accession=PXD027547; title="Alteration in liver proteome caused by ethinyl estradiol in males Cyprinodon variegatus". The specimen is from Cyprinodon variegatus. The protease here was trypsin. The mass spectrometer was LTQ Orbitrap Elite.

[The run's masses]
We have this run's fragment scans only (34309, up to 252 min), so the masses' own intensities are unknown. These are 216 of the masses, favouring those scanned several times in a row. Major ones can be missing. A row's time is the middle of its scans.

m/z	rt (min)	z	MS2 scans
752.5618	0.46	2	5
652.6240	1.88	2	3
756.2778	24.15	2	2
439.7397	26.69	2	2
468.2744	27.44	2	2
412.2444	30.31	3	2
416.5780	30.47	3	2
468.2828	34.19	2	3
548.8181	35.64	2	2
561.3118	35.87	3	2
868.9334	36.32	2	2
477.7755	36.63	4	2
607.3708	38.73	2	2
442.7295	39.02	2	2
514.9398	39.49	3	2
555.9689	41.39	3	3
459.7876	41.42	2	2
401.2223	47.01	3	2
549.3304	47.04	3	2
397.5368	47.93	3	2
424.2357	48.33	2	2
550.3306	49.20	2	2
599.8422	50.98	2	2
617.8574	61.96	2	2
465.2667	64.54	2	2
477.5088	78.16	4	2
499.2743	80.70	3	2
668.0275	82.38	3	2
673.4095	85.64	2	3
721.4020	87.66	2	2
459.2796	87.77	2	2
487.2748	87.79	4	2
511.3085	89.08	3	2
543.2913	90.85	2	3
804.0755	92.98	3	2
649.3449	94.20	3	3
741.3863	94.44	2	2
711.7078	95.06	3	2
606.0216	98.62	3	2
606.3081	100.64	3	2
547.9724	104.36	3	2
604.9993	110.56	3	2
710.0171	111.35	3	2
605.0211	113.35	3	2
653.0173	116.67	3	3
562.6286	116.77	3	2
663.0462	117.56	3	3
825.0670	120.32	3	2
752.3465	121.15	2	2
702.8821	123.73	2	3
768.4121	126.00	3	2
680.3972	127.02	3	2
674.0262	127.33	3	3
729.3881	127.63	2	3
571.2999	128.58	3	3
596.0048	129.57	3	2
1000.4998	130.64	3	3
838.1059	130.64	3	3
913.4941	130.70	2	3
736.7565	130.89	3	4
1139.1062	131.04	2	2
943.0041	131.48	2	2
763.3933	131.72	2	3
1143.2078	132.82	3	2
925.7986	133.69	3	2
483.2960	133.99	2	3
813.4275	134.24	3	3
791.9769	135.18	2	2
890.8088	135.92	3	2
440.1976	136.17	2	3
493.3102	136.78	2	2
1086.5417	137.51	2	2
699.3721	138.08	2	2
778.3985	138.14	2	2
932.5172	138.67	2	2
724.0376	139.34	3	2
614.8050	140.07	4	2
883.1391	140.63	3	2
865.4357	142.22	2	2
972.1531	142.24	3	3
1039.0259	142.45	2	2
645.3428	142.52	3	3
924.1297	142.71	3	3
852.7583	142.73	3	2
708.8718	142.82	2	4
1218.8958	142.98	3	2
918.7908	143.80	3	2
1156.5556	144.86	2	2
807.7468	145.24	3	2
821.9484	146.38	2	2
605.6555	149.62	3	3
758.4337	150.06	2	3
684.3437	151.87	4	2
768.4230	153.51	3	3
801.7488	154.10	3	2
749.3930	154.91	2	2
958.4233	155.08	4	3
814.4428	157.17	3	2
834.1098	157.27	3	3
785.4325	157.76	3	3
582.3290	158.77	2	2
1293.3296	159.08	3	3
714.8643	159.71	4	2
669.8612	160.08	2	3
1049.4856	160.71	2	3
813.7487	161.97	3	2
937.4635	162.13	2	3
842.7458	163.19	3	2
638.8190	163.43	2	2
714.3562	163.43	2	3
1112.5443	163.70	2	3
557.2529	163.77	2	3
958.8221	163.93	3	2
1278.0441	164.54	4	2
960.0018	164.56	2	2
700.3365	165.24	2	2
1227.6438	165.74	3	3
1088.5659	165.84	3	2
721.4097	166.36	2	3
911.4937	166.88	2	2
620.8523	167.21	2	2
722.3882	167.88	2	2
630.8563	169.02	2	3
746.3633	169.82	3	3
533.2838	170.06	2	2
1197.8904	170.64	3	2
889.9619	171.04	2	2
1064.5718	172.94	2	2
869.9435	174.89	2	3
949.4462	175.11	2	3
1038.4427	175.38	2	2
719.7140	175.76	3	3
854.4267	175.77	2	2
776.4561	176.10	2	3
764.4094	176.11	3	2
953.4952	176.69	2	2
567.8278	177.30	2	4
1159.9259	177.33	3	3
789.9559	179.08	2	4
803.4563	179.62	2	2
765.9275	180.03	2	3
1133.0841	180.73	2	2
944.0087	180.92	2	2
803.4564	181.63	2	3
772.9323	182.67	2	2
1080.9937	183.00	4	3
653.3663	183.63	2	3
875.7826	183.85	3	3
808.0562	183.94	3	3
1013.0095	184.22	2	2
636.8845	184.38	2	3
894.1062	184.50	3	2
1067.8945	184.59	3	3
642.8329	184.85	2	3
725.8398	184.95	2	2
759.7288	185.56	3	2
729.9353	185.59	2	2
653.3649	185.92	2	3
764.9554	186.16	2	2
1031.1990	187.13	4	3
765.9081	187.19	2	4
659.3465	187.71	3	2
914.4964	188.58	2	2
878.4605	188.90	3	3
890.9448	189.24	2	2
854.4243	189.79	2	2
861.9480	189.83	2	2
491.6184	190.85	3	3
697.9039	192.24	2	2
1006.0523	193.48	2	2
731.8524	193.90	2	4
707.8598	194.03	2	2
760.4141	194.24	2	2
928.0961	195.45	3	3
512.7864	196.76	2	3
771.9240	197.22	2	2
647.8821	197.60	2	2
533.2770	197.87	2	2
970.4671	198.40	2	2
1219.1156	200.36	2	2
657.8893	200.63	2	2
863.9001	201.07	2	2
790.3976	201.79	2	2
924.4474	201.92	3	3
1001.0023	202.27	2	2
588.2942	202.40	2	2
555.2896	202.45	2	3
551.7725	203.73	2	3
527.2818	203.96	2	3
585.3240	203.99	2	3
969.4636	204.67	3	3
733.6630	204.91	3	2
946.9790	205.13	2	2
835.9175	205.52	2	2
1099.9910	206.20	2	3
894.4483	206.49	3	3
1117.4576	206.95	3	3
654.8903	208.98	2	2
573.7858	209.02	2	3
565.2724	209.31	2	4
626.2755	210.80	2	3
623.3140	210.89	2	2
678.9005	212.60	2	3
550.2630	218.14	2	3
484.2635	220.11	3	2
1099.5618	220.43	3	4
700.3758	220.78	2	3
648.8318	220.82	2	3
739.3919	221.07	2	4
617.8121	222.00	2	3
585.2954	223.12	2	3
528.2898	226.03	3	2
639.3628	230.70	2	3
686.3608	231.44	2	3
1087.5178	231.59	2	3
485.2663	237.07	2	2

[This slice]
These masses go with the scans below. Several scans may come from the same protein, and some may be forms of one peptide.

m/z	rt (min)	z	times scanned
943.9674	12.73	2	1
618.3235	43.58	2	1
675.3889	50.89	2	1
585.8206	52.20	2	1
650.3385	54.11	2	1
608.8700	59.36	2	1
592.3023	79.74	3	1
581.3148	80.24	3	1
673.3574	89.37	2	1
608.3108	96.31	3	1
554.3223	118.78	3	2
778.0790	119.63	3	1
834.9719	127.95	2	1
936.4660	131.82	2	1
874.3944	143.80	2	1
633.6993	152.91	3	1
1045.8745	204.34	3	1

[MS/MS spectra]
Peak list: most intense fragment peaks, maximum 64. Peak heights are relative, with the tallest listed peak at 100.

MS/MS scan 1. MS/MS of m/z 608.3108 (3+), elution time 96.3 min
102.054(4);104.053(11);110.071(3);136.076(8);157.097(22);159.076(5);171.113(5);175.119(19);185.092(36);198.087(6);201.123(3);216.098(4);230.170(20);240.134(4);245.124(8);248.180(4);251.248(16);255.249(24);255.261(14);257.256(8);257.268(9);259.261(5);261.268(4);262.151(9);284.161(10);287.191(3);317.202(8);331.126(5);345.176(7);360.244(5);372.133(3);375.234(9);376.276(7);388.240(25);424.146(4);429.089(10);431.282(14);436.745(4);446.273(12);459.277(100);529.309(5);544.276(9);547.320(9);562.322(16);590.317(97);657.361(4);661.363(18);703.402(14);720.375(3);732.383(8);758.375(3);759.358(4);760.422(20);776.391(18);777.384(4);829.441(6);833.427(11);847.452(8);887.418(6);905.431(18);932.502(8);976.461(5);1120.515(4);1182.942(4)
Peak identities:
175.119: y1 +R
262.151: y2 +S
375.234: y3 +L
446.273: y4 +A
547.320: y5 +T
661.363: y6 +N
776.391: y7 +D
905.431: y8 +E
976.461: y9 +A
1120.515: y11 +GS
317.202: b1 +[TMT6plex]-S
388.240: b2 +A
459.277: b3 +A
590.317: b4 +M
703.402: b5 +L
760.422: b6 +G
847.452: b7 +S
245.124: y2-NH3
529.309: y5-H2O
758.375: y7-H2O
759.358: y7-NH3
887.418: y8-H2O
829.441: b7-H2O
360.244: a2
431.282: a3
562.322: a4
159.076: SA internal
171.113: LG internal
198.087: NT-H2O internal
201.123: LS internal
216.098: NT internal
331.126: DNT internal
102.054: imm E
104.053: imm M
230.170: tag ion
Sequence: [TMT6plex]-SAAMLGSAEDNTALSR (confidence 0.99)
Protein: Sorting nexin-1 (A0A3Q2CTD2)

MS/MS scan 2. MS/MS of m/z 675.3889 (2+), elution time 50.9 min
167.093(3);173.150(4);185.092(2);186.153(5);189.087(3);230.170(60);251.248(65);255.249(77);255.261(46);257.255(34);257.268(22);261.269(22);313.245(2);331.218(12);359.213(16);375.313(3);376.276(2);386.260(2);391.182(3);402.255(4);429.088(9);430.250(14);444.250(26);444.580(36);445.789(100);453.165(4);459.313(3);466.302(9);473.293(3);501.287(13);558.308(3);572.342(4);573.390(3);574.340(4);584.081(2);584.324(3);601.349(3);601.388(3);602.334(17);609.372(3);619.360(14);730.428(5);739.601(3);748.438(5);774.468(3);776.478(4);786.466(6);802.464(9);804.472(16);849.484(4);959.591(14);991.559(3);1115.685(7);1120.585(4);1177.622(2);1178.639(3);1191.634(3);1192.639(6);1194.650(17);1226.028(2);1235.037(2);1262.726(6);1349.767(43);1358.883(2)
Peak identities:
391.182: y4
748.438: y5 +K[TMT6plex]
849.484: y6 +T
991.559: y8 +AA
359.213: b1 +[TMT6plex]-E
430.250: b2 +A
501.287: b3 +A
602.334: b4 +T
959.591: b5 +K[TMT6plex]
572.342: b7²⁺ +PS
189.087: y2-H2O
730.428: y5-H2O
584.324: b4-H2O
331.218: a1
402.255: a2
473.293: a3
574.340: a4
1349.767: p
230.170: tag ion
Sequence: [TMT6plex]-EAATK[TMT6plex]PSTS (confidence 0.85) / other (confidence 0.15)
Protein: Sorting nexin-1 (A0A3Q2CTD2)

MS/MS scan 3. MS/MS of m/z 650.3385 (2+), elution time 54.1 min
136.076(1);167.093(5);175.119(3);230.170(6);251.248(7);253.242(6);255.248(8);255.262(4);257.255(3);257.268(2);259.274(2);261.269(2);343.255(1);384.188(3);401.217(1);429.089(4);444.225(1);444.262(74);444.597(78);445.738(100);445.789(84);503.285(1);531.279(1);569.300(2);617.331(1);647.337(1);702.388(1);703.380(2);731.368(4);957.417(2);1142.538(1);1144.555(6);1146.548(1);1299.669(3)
Peak identities:
175.119: y1 +R
401.217: y3 +PE
569.300: y5 +PA
957.417: y8 +C[Carbamidomethyl]NN
343.255: b1 +[TMT6plex]-I
503.285: b2 +C[Carbamidomethyl]
617.331: b3 +N
731.368: b4 +N
384.188: y3-NH3
703.380: a4
1299.669: p
230.170: tag ion
Sequence: [TMT6plex]-IC[Carbamidomethyl]NNPAPER (confidence 0.75) / other (confidence 0.25)
Protein: Complement C8 alpha chain (A0A3Q2E5N9), if the peptide is right

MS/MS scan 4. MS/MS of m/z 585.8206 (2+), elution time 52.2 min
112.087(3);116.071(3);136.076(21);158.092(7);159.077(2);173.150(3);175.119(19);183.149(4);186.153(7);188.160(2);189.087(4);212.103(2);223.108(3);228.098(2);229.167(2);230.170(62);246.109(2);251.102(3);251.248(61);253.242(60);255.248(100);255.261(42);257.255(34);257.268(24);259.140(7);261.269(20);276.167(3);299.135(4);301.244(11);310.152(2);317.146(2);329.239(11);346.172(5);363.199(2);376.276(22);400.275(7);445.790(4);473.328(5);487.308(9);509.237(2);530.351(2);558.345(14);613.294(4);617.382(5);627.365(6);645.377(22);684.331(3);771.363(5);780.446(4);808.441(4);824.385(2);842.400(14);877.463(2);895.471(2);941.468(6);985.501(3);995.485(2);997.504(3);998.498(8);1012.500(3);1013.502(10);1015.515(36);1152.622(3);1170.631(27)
Peak identities:
175.119: y1 +R
276.167: y2 +T
363.199: y3 +S
613.294: y5 +SY
684.331: y6 +A
771.363: y7 +S
842.400: y8 +A
329.239: b1 +[TMT6plex]-V
400.275: b2 +A
487.308: b3 +S
558.345: b4 +A
645.377: b5 +S
808.441: b6 +Y
895.471: b7 +S
158.092: y1-NH3
259.140: y2-NH3
346.172: y3-NH3
509.237: y4-NH3
824.385: y8-H2O
627.365: b5-H2O
877.463: b7-H2O
301.244: a1
530.351: a4
617.382: a5
780.446: a6
1170.631: p
228.098: SAS-H2O internal
246.109: SAS internal
317.146: ASAS internal
112.087: imm R-NH3
136.076: imm Y
230.170: tag ion
Sequence: [TMT6plex]-VASASYSTR (confidence 0.99)
Protein: Glyoxylate reductase/hydroxypyruvate reductase (A0A3Q2GP95)

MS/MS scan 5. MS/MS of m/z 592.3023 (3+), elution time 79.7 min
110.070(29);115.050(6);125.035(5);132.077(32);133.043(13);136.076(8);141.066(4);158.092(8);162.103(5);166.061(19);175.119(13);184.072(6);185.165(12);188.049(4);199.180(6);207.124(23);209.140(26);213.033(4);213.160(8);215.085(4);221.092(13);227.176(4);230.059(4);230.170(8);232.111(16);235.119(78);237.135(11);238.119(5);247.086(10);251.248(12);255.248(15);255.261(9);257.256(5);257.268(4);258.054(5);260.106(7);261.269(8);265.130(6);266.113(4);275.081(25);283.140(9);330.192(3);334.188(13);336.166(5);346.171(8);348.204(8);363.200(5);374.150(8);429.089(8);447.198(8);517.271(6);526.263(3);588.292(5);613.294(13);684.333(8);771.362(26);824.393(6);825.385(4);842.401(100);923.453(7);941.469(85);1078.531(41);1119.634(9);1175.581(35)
Against scan 4, the neutral mass is about 604.26 Da heavier. Recurring here: that scan's y1, y3, y5, y6, y7 and y8.
Peak identities:
175.119: y1 +R
363.200: y3 +ST
526.263: y4 +Y
613.294: y5 +S
684.333: y6 +A
771.362: y7 +S
842.401: y8 +A
941.469: y9 +V
1078.531: y10 +H
1175.581: y11 +P
588.292: y11²⁺
275.081: b2 +NC[Carbamidomethyl]
374.150: b3 +V
158.092: y1-NH3
346.171: y3-NH3
824.393: y8-H2O
923.453: y9-H2O
258.054: b2-NH3
247.086: a2
185.165: VI-CO internal
199.180: IL-CO internal
207.124: PH-CO internal
209.140: HV-CO internal
213.160: VI internal
227.176: IL internal
232.111: C[Carbamidomethyl]V-CO internal
235.119: PH internal
237.135: HV internal
260.106: C[Carbamidomethyl]V internal
334.188: PHV internal
348.204: LPH internal
110.070: imm H
133.043: imm C(cam)
136.076: imm Y
Sequence: NC[Carbamidomethyl]VILPHVASASYSTR (confidence 0.99)
Protein: Glyoxylate reductase/hydroxypyruvate reductase (A0A3Q2GP95)

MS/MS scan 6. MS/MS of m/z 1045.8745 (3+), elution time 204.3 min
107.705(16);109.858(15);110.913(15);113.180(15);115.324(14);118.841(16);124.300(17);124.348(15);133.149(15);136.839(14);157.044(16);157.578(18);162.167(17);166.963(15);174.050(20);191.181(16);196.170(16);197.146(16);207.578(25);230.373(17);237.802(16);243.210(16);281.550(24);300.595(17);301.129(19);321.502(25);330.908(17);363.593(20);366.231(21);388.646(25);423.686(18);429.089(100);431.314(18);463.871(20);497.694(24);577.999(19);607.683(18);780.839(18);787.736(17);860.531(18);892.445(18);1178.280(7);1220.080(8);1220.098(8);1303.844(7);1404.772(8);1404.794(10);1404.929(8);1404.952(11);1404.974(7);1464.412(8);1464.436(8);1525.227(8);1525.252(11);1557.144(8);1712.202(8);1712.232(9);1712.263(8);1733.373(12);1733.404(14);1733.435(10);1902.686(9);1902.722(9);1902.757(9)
Peak identities: nothing assigned
Sequence: no peptide assigned

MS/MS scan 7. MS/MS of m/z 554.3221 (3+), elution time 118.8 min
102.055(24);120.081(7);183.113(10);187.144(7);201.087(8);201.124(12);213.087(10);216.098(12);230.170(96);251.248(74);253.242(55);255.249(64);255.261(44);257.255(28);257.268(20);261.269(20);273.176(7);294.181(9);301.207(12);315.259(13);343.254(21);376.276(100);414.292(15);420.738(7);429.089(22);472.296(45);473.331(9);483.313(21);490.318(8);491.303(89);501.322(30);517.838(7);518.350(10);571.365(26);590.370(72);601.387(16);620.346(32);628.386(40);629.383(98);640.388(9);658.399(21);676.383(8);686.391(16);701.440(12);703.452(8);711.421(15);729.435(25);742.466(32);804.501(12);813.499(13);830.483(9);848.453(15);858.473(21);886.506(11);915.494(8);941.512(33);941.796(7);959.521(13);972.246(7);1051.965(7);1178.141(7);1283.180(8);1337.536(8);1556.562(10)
Peak identities:
376.276: y1 +K[TMT6plex]
491.303: y2 +D
620.346: y3 +E
848.453: y5 +EV
301.207: b1 +[TMT6plex]-A
414.292: b2 +L
501.322: b3 +S
629.383: b4 +Q
742.466: b5 +L
813.499: b6 +A
483.313: b3-H2O
473.331: a3
601.387: a4
102.055: imm E
230.170: tag ion
Sequence: [TMT6plex]-ALSQLAEVEDK[TMT6plex] (confidence 0.99)
Protein: Sorting nexin-1 (A0A3Q2CTD2)

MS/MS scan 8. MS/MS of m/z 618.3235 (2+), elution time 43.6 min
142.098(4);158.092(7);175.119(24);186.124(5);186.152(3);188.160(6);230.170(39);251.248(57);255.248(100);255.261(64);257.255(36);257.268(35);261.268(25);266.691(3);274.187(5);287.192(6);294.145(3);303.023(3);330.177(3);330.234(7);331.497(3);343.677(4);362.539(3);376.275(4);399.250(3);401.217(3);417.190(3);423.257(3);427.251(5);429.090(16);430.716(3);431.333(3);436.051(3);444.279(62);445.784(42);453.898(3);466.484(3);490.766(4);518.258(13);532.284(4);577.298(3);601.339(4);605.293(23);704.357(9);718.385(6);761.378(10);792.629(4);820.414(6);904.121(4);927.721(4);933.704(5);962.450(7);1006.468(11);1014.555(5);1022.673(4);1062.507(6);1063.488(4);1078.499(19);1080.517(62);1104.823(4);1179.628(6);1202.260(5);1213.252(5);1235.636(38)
Peak identities:
175.119: y1 +R
274.187: y2 +V
532.284: y5 +GSN
718.385: y7 +SV
287.192: b1 +[TMT6plex]-G
518.258: b3 +AC[Carbamidomethyl]
605.293: b4 +S
704.357: b5 +V
761.378: b6 +G
962.450: b8 +SN
158.092: y1-NH3
330.234: a2
577.298: a4
1235.636: p
230.170: tag ion
Sequence: [TMT6plex]-GAC[Carbamidomethyl]SVGSNVR (confidence 0.90)
Protein: Tubulin-specific chaperone D (A0A3Q2E073)

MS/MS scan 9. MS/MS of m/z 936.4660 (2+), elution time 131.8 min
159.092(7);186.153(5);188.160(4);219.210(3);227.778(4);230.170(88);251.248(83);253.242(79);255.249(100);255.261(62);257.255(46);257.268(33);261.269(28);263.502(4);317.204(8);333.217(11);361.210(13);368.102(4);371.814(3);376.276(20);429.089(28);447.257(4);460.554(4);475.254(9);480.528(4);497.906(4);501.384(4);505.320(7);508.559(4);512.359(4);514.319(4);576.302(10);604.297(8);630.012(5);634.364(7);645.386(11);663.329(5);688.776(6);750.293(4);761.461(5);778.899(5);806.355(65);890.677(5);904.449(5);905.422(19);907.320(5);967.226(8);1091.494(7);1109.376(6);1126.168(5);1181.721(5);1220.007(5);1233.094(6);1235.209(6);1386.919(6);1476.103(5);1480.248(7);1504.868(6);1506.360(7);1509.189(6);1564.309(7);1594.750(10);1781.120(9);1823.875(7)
Peak identities:
376.276: y1 +K[TMT6plex]
505.320: y2 +E
634.364: y3 +E
361.210: b1 +[TMT6plex]-M
475.254: b2 +N
604.297: b3 +E
806.355: b5 +SD
905.422: b6 +V
1091.494: b7 +W
333.217: a1
447.257: a2
576.302: a3
159.092: imm W
230.170: tag ion
Sequence: [TMT6plex]-MNESDVWFEEK[TMT6plex] (confidence 0.99)
Protein: Sorting nexin-1 (A0A3Q2CTD2)

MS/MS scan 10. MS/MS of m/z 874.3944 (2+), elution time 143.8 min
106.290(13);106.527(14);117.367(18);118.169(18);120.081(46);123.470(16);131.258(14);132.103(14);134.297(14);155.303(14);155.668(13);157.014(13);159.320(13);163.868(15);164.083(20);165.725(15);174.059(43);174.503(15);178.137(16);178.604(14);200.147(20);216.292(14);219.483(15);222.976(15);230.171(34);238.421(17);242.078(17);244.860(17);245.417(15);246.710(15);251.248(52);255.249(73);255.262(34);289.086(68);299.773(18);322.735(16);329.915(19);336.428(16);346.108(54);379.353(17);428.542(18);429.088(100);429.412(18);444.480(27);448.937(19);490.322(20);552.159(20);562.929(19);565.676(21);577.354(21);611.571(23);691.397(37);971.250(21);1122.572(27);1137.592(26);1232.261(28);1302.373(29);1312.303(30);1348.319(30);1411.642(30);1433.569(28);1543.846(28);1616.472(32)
Peak identities:
490.322: y3 +GGK[TMT6plex]
577.354: y4 +S
691.397: y6 +GG
174.059: b1 +[Acetyl]-M
289.086: b2 +D
346.108: b3 +G
120.081: imm F
230.171: tag ion
Sequence: [Acetyl]-MDGFGSDFSAGGSGGK[TMT6plex] (confidence 0.90)
Protein: Mitochondrial import inner membrane translocase subunit (A0A3Q2DGN6)

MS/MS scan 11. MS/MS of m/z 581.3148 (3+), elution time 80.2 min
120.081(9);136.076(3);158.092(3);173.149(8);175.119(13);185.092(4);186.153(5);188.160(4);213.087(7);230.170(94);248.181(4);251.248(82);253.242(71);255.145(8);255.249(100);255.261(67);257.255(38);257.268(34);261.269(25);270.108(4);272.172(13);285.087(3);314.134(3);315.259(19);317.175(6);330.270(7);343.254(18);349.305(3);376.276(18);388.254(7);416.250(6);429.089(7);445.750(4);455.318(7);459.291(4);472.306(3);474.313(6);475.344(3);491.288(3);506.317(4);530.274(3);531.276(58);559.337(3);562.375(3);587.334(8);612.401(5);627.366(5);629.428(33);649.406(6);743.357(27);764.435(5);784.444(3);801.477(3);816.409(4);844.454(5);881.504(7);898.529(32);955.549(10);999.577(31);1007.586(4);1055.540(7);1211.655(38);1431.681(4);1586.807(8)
Peak identities:
175.119: y1 +R
272.172: y2 +P
629.428: y3 +K[TMT6plex]
801.477: y5 +GD
898.529: y6 +P
999.577: y7 +T
1211.655: y9 +PD
416.250: b1 +[TMT6plex]-W
531.276: b2 +D
743.357: b4 +PD
158.092: y1-NH3
255.145: y2-NH3
612.401: y3-NH3
784.444: y5-NH3
881.504: y6-NH3
491.288: y7-H2O²⁺
388.254: a1
270.108: PGD internal
314.134: PDT internal
627.366: PGDK[TMT6plex] internal
230.170: tag ion
Sequence: [TMT6plex]-WDPDTPGDK[TMT6plex]PR (confidence 0.99)
Protein: Succinate dehydrogenase [ubiquinone] iron-sulfur subunit, mitochondrial (A0A3Q2DIZ9)

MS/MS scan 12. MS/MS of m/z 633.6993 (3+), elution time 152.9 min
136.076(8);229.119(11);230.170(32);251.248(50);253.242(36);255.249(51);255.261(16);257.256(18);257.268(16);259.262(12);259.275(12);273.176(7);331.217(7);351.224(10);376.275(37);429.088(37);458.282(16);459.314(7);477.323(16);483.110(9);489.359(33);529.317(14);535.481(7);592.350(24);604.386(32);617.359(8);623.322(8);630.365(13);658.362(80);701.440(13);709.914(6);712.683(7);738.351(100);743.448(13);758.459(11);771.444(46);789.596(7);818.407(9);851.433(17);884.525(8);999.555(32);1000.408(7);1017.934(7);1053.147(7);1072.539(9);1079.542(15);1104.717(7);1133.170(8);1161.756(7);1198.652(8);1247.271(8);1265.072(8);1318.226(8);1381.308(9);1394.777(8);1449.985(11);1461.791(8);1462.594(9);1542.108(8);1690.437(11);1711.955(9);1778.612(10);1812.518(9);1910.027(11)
Peak identities:
376.275: y1 +K[TMT6plex]
489.359: y2 +L
604.386: y3 +N[Deamidated]
701.440: y4 +P
351.224: y4²⁺
758.459: y5 +G
458.282: b2 +[TMT6plex]-ID
529.317: b3 +A
658.362: b4 +E
771.444: b5 +L
884.525: b6 +L
999.555: b7 +D
1198.652: b10 +AAG
630.365: a4
743.448: a5
230.170: tag ion
Sequence: [TMT6plex]-IDAELLDAAGPN[Deamidated]LK[TMT6plex] (confidence 0.99)
Protein: Glyoxylate reductase/hydroxypyruvate reductase (A0A3Q2GP95)

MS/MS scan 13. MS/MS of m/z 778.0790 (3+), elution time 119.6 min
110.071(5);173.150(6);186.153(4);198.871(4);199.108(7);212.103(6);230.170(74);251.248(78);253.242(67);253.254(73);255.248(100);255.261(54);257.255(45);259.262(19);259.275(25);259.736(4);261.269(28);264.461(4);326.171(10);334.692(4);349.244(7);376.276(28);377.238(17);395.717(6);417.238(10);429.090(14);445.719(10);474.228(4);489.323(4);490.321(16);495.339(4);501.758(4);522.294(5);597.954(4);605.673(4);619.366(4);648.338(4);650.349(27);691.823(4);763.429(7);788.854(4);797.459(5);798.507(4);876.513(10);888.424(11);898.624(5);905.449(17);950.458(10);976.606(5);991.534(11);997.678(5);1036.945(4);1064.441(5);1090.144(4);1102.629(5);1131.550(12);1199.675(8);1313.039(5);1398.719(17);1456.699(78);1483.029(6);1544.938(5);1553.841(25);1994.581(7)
Peak identities:
376.276: y1 +K[TMT6plex]
490.321: y2 +N
650.349: y3 +C[Carbamidomethyl]
763.429: y4 +L
876.513: y5 +I
991.534: y6 +D
395.717: b5²⁺
905.449: b6 +D
501.758: b7²⁺ +P
1131.550: b8 +E
1456.699: b11 +PLD
888.424: b6-NH3
326.171: PLD internal
474.228: DTTR internal
230.170: tag ion
Sequence: [TMT6plex]-SDTTRDPEPLDILC[Carbamidomethyl]NK[TMT6plex] (confidence 0.99)
Protein: Collagen, type VI, alpha 1 (A0A3Q2E7W9)

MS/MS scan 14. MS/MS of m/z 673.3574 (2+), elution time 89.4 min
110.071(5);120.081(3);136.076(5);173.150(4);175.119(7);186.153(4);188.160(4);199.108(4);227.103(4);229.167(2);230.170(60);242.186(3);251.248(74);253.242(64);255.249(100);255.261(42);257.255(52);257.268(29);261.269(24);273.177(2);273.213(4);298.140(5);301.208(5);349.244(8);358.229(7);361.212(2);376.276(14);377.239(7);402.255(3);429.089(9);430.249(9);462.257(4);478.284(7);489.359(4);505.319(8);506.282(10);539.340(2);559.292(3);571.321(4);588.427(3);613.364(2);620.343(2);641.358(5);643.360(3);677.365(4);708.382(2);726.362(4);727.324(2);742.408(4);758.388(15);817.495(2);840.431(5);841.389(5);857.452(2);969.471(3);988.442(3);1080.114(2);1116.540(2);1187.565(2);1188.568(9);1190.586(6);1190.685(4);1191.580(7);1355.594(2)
Peak identities:
376.276: y1 +K[TMT6plex]
505.319: y2 +E
620.343: y3 +D
677.365: y4 +G
840.431: y5 +Y
969.471: y6 +E
377.239: b1 +[TMT6plex]-F
506.282: b2 +E
726.362: b4 +YG
841.389: b5 +D
349.244: a1
478.284: a2
641.358: a3
120.081: imm F
136.076: imm Y
230.170: tag ion
Sequence: [TMT6plex]-FEYGDEK[TMT6plex] (confidence 0.90)
Protein: Cytochrome P450 2J6-like (A0A3Q2FF88)

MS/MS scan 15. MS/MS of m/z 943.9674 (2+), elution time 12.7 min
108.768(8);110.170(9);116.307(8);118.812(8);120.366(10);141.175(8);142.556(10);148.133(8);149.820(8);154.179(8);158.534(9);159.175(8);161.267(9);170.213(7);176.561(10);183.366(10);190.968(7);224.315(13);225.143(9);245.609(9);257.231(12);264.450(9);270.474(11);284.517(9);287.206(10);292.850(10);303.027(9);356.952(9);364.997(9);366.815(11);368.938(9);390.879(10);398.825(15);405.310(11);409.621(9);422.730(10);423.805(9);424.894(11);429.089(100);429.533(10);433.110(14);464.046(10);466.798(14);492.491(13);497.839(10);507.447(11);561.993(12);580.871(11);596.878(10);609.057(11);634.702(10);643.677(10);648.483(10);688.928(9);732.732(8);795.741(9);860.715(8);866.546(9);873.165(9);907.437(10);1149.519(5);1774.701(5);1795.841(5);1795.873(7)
Peak identities: nothing assigned
Sequence: no confident match

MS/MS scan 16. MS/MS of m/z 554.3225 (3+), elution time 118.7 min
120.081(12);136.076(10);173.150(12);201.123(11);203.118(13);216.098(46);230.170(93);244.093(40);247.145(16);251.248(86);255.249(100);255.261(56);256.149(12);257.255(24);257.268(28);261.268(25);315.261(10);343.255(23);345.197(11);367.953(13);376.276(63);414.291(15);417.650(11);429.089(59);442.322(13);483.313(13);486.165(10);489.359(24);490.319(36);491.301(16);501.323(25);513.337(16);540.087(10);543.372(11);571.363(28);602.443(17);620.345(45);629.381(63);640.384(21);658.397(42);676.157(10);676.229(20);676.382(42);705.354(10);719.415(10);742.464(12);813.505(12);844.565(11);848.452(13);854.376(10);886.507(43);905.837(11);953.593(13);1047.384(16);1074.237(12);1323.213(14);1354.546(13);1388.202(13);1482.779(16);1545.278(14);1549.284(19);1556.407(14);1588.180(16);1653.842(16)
Same precursor as scan 7 and at about the same time. The peaks in common include that scan's b3, b4, b5, b6, y1, y2, y3 and y5.
Peak identities:
376.276: y1 +K[TMT6plex]
491.301: y2 +D
620.345: y3 +E
719.415: y4 +V
848.452: y5 +E
414.291: b2 +[TMT6plex]-AL
501.323: b3 +S
629.381: b4 +Q
742.464: b5 +L
813.505: b6 +A
483.313: b3-H2O
230.170: tag ion
Sequence: [TMT6plex]-ALSQLAEVEDK[TMT6plex] (confidence 0.98)
Protein: Sorting nexin-1 (A0A3Q2CTD2)

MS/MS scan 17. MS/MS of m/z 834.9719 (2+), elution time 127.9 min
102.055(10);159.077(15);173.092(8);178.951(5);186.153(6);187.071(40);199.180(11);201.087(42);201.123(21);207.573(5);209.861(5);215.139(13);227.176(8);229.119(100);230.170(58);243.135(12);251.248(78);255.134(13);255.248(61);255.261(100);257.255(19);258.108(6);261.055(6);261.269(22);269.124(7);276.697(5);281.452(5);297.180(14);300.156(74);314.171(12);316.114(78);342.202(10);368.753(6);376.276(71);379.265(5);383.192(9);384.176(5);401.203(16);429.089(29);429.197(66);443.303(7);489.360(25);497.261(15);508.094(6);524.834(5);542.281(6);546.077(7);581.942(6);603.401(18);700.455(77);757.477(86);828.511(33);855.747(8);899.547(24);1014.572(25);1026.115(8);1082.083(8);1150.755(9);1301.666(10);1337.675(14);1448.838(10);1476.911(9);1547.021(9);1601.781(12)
Peak identities:
376.276: y1 +K[TMT6plex]
489.360: y2 +L
603.401: y3 +N
700.455: y4 +P
757.477: y5 +G
828.511: y6 +A
899.547: y7 +A
1014.572: y8 +D
229.119: b2 +ID
300.156: b3 +A
429.197: b4 +E
542.281: b5 +L
201.123: a2
401.203: a4
159.077: DA-CO internal
173.092: AE-CO internal
187.071: DA internal
199.180: LL-CO internal
201.087: AE internal
215.139: EL-CO internal
227.176: LL internal
243.135: EL internal
258.108: DAA internal
269.124: GPN internal
314.171: AEL internal
316.114: DAE internal
342.202: LLD internal
102.055: imm E
230.170: tag ion
Sequence: IDAELLDAAGPNLK[TMT6plex] (confidence 0.99)
Protein: Glyoxylate reductase/hydroxypyruvate reductase (A0A3Q2GP95)

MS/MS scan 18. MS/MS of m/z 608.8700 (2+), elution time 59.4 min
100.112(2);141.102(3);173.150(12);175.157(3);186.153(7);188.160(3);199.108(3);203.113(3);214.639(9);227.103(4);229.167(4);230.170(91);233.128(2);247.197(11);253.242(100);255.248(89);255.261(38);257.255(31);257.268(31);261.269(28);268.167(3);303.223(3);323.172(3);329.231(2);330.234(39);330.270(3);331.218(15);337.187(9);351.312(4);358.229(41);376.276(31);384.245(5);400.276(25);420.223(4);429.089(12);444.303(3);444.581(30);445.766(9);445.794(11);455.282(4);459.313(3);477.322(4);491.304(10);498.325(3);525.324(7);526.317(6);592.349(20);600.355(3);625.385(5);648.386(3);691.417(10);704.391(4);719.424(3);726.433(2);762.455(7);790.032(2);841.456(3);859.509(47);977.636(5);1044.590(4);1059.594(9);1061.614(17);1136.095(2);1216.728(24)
Peak identities:
376.276: y1 +K[TMT6plex]
491.304: y2 +D
592.349: y3 +T
691.417: y4 +V
762.455: y5 +A
859.509: y6 +P
358.229: b1 +[TMT6plex]-Q
455.282: b2 +P
526.317: b3 +A
625.385: b4 +V
726.433: b5 +T
841.456: b6 +D
330.234: a1
498.325: a3
600.355: p-NH3²⁺
1216.728: p
268.167: PAV internal
230.170: tag ion
Sequence: [TMT6plex]-QPAVTDK[TMT6plex] (confidence 0.99)
Protein: ATP synthase membrane subunit k (A0A3Q2EDB8)

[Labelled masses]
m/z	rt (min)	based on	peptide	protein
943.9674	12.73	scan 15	unknown	-
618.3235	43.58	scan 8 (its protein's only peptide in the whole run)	[TMT6plex]-GAC[Carbamidomethyl]SVGSNVR	Tubulin-specific chaperone D (A0A3Q2E073) (rests on one peptide)
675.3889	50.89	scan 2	[TMT6plex]-EAATK[TMT6plex]PSTS	Sorting nexin-1 (A0A3Q2CTD2)
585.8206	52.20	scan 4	[TMT6plex]-VASASYSTR	Glyoxylate reductase/hydroxypyruvate reductase (A0A3Q2GP95)
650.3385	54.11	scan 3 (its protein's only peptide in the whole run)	[TMT6plex]-IC[Carbamidomethyl]NNPAPER (uncertain)	Complement C8 alpha chain (A0A3Q2E5N9), if the peptide is right (rests on one peptide)
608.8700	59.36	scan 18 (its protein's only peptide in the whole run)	[TMT6plex]-QPAVTDK[TMT6plex]	ATP synthase membrane subunit k (A0A3Q2EDB8) (rests on one peptide)
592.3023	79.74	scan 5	NC[Carbamidomethyl]VILPHVASASYSTR	Glyoxylate reductase/hydroxypyruvate reductase (A0A3Q2GP95)
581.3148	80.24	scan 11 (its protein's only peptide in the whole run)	[TMT6plex]-WDPDTPGDK[TMT6plex]PR	Succinate dehydrogenase [ubiquinone] iron-sulfur subunit, mitochondrial (A0A3Q2DIZ9) (rests on one peptide)
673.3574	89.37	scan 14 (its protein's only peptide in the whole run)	[TMT6plex]-FEYGDEK[TMT6plex]	Cytochrome P450 2J6-like (A0A3Q2FF88) (rests on one peptide)
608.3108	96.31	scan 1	[TMT6plex]-SAAMLGSAEDNTALSR	Sorting nexin-1 (A0A3Q2CTD2)
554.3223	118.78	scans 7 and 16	[TMT6plex]-ALSQLAEVEDK[TMT6plex]	Sorting nexin-1 (A0A3Q2CTD2)
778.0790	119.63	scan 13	[TMT6plex]-SDTTRDPEPLDILC[Carbamidomethyl]NK[TMT6plex]	Collagen, type VI, alpha 1 (A0A3Q2E7W9)
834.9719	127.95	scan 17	IDAELLDAAGPNLK[TMT6plex]	Glyoxylate reductase/hydroxypyruvate reductase (A0A3Q2GP95)
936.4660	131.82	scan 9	[TMT6plex]-MNESDVWFEEK[TMT6plex]	Sorting nexin-1 (A0A3Q2CTD2)
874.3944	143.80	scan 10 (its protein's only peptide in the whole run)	[Acetyl]-MDGFGSDFSAGGSGGK[TMT6plex]	Mitochondrial import inner membrane translocase subunit (A0A3Q2DGN6) (rests on one peptide)
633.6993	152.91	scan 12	[TMT6plex]-IDAELLDAAGPN[Deamidated]LK[TMT6plex]	Glyoxylate reductase/hydroxypyruvate reductase (A0A3Q2GP95)
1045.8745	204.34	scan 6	unknown	-

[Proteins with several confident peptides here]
- Scans 1, 2, 7, 9 and 16: 4 peptides of Sorting nexin-1 (A0A3Q2CTD2). These scans cover residues 323-331, 519-529 and 567-593 of its 739 residues.
- Scans 4, 5, 12 and 17: 3 peptides of Glyoxylate reductase/hydroxypyruvate reductase (A0A3Q2GP95). These scans cover residues 93-106 and 317-332 of its 358 residues.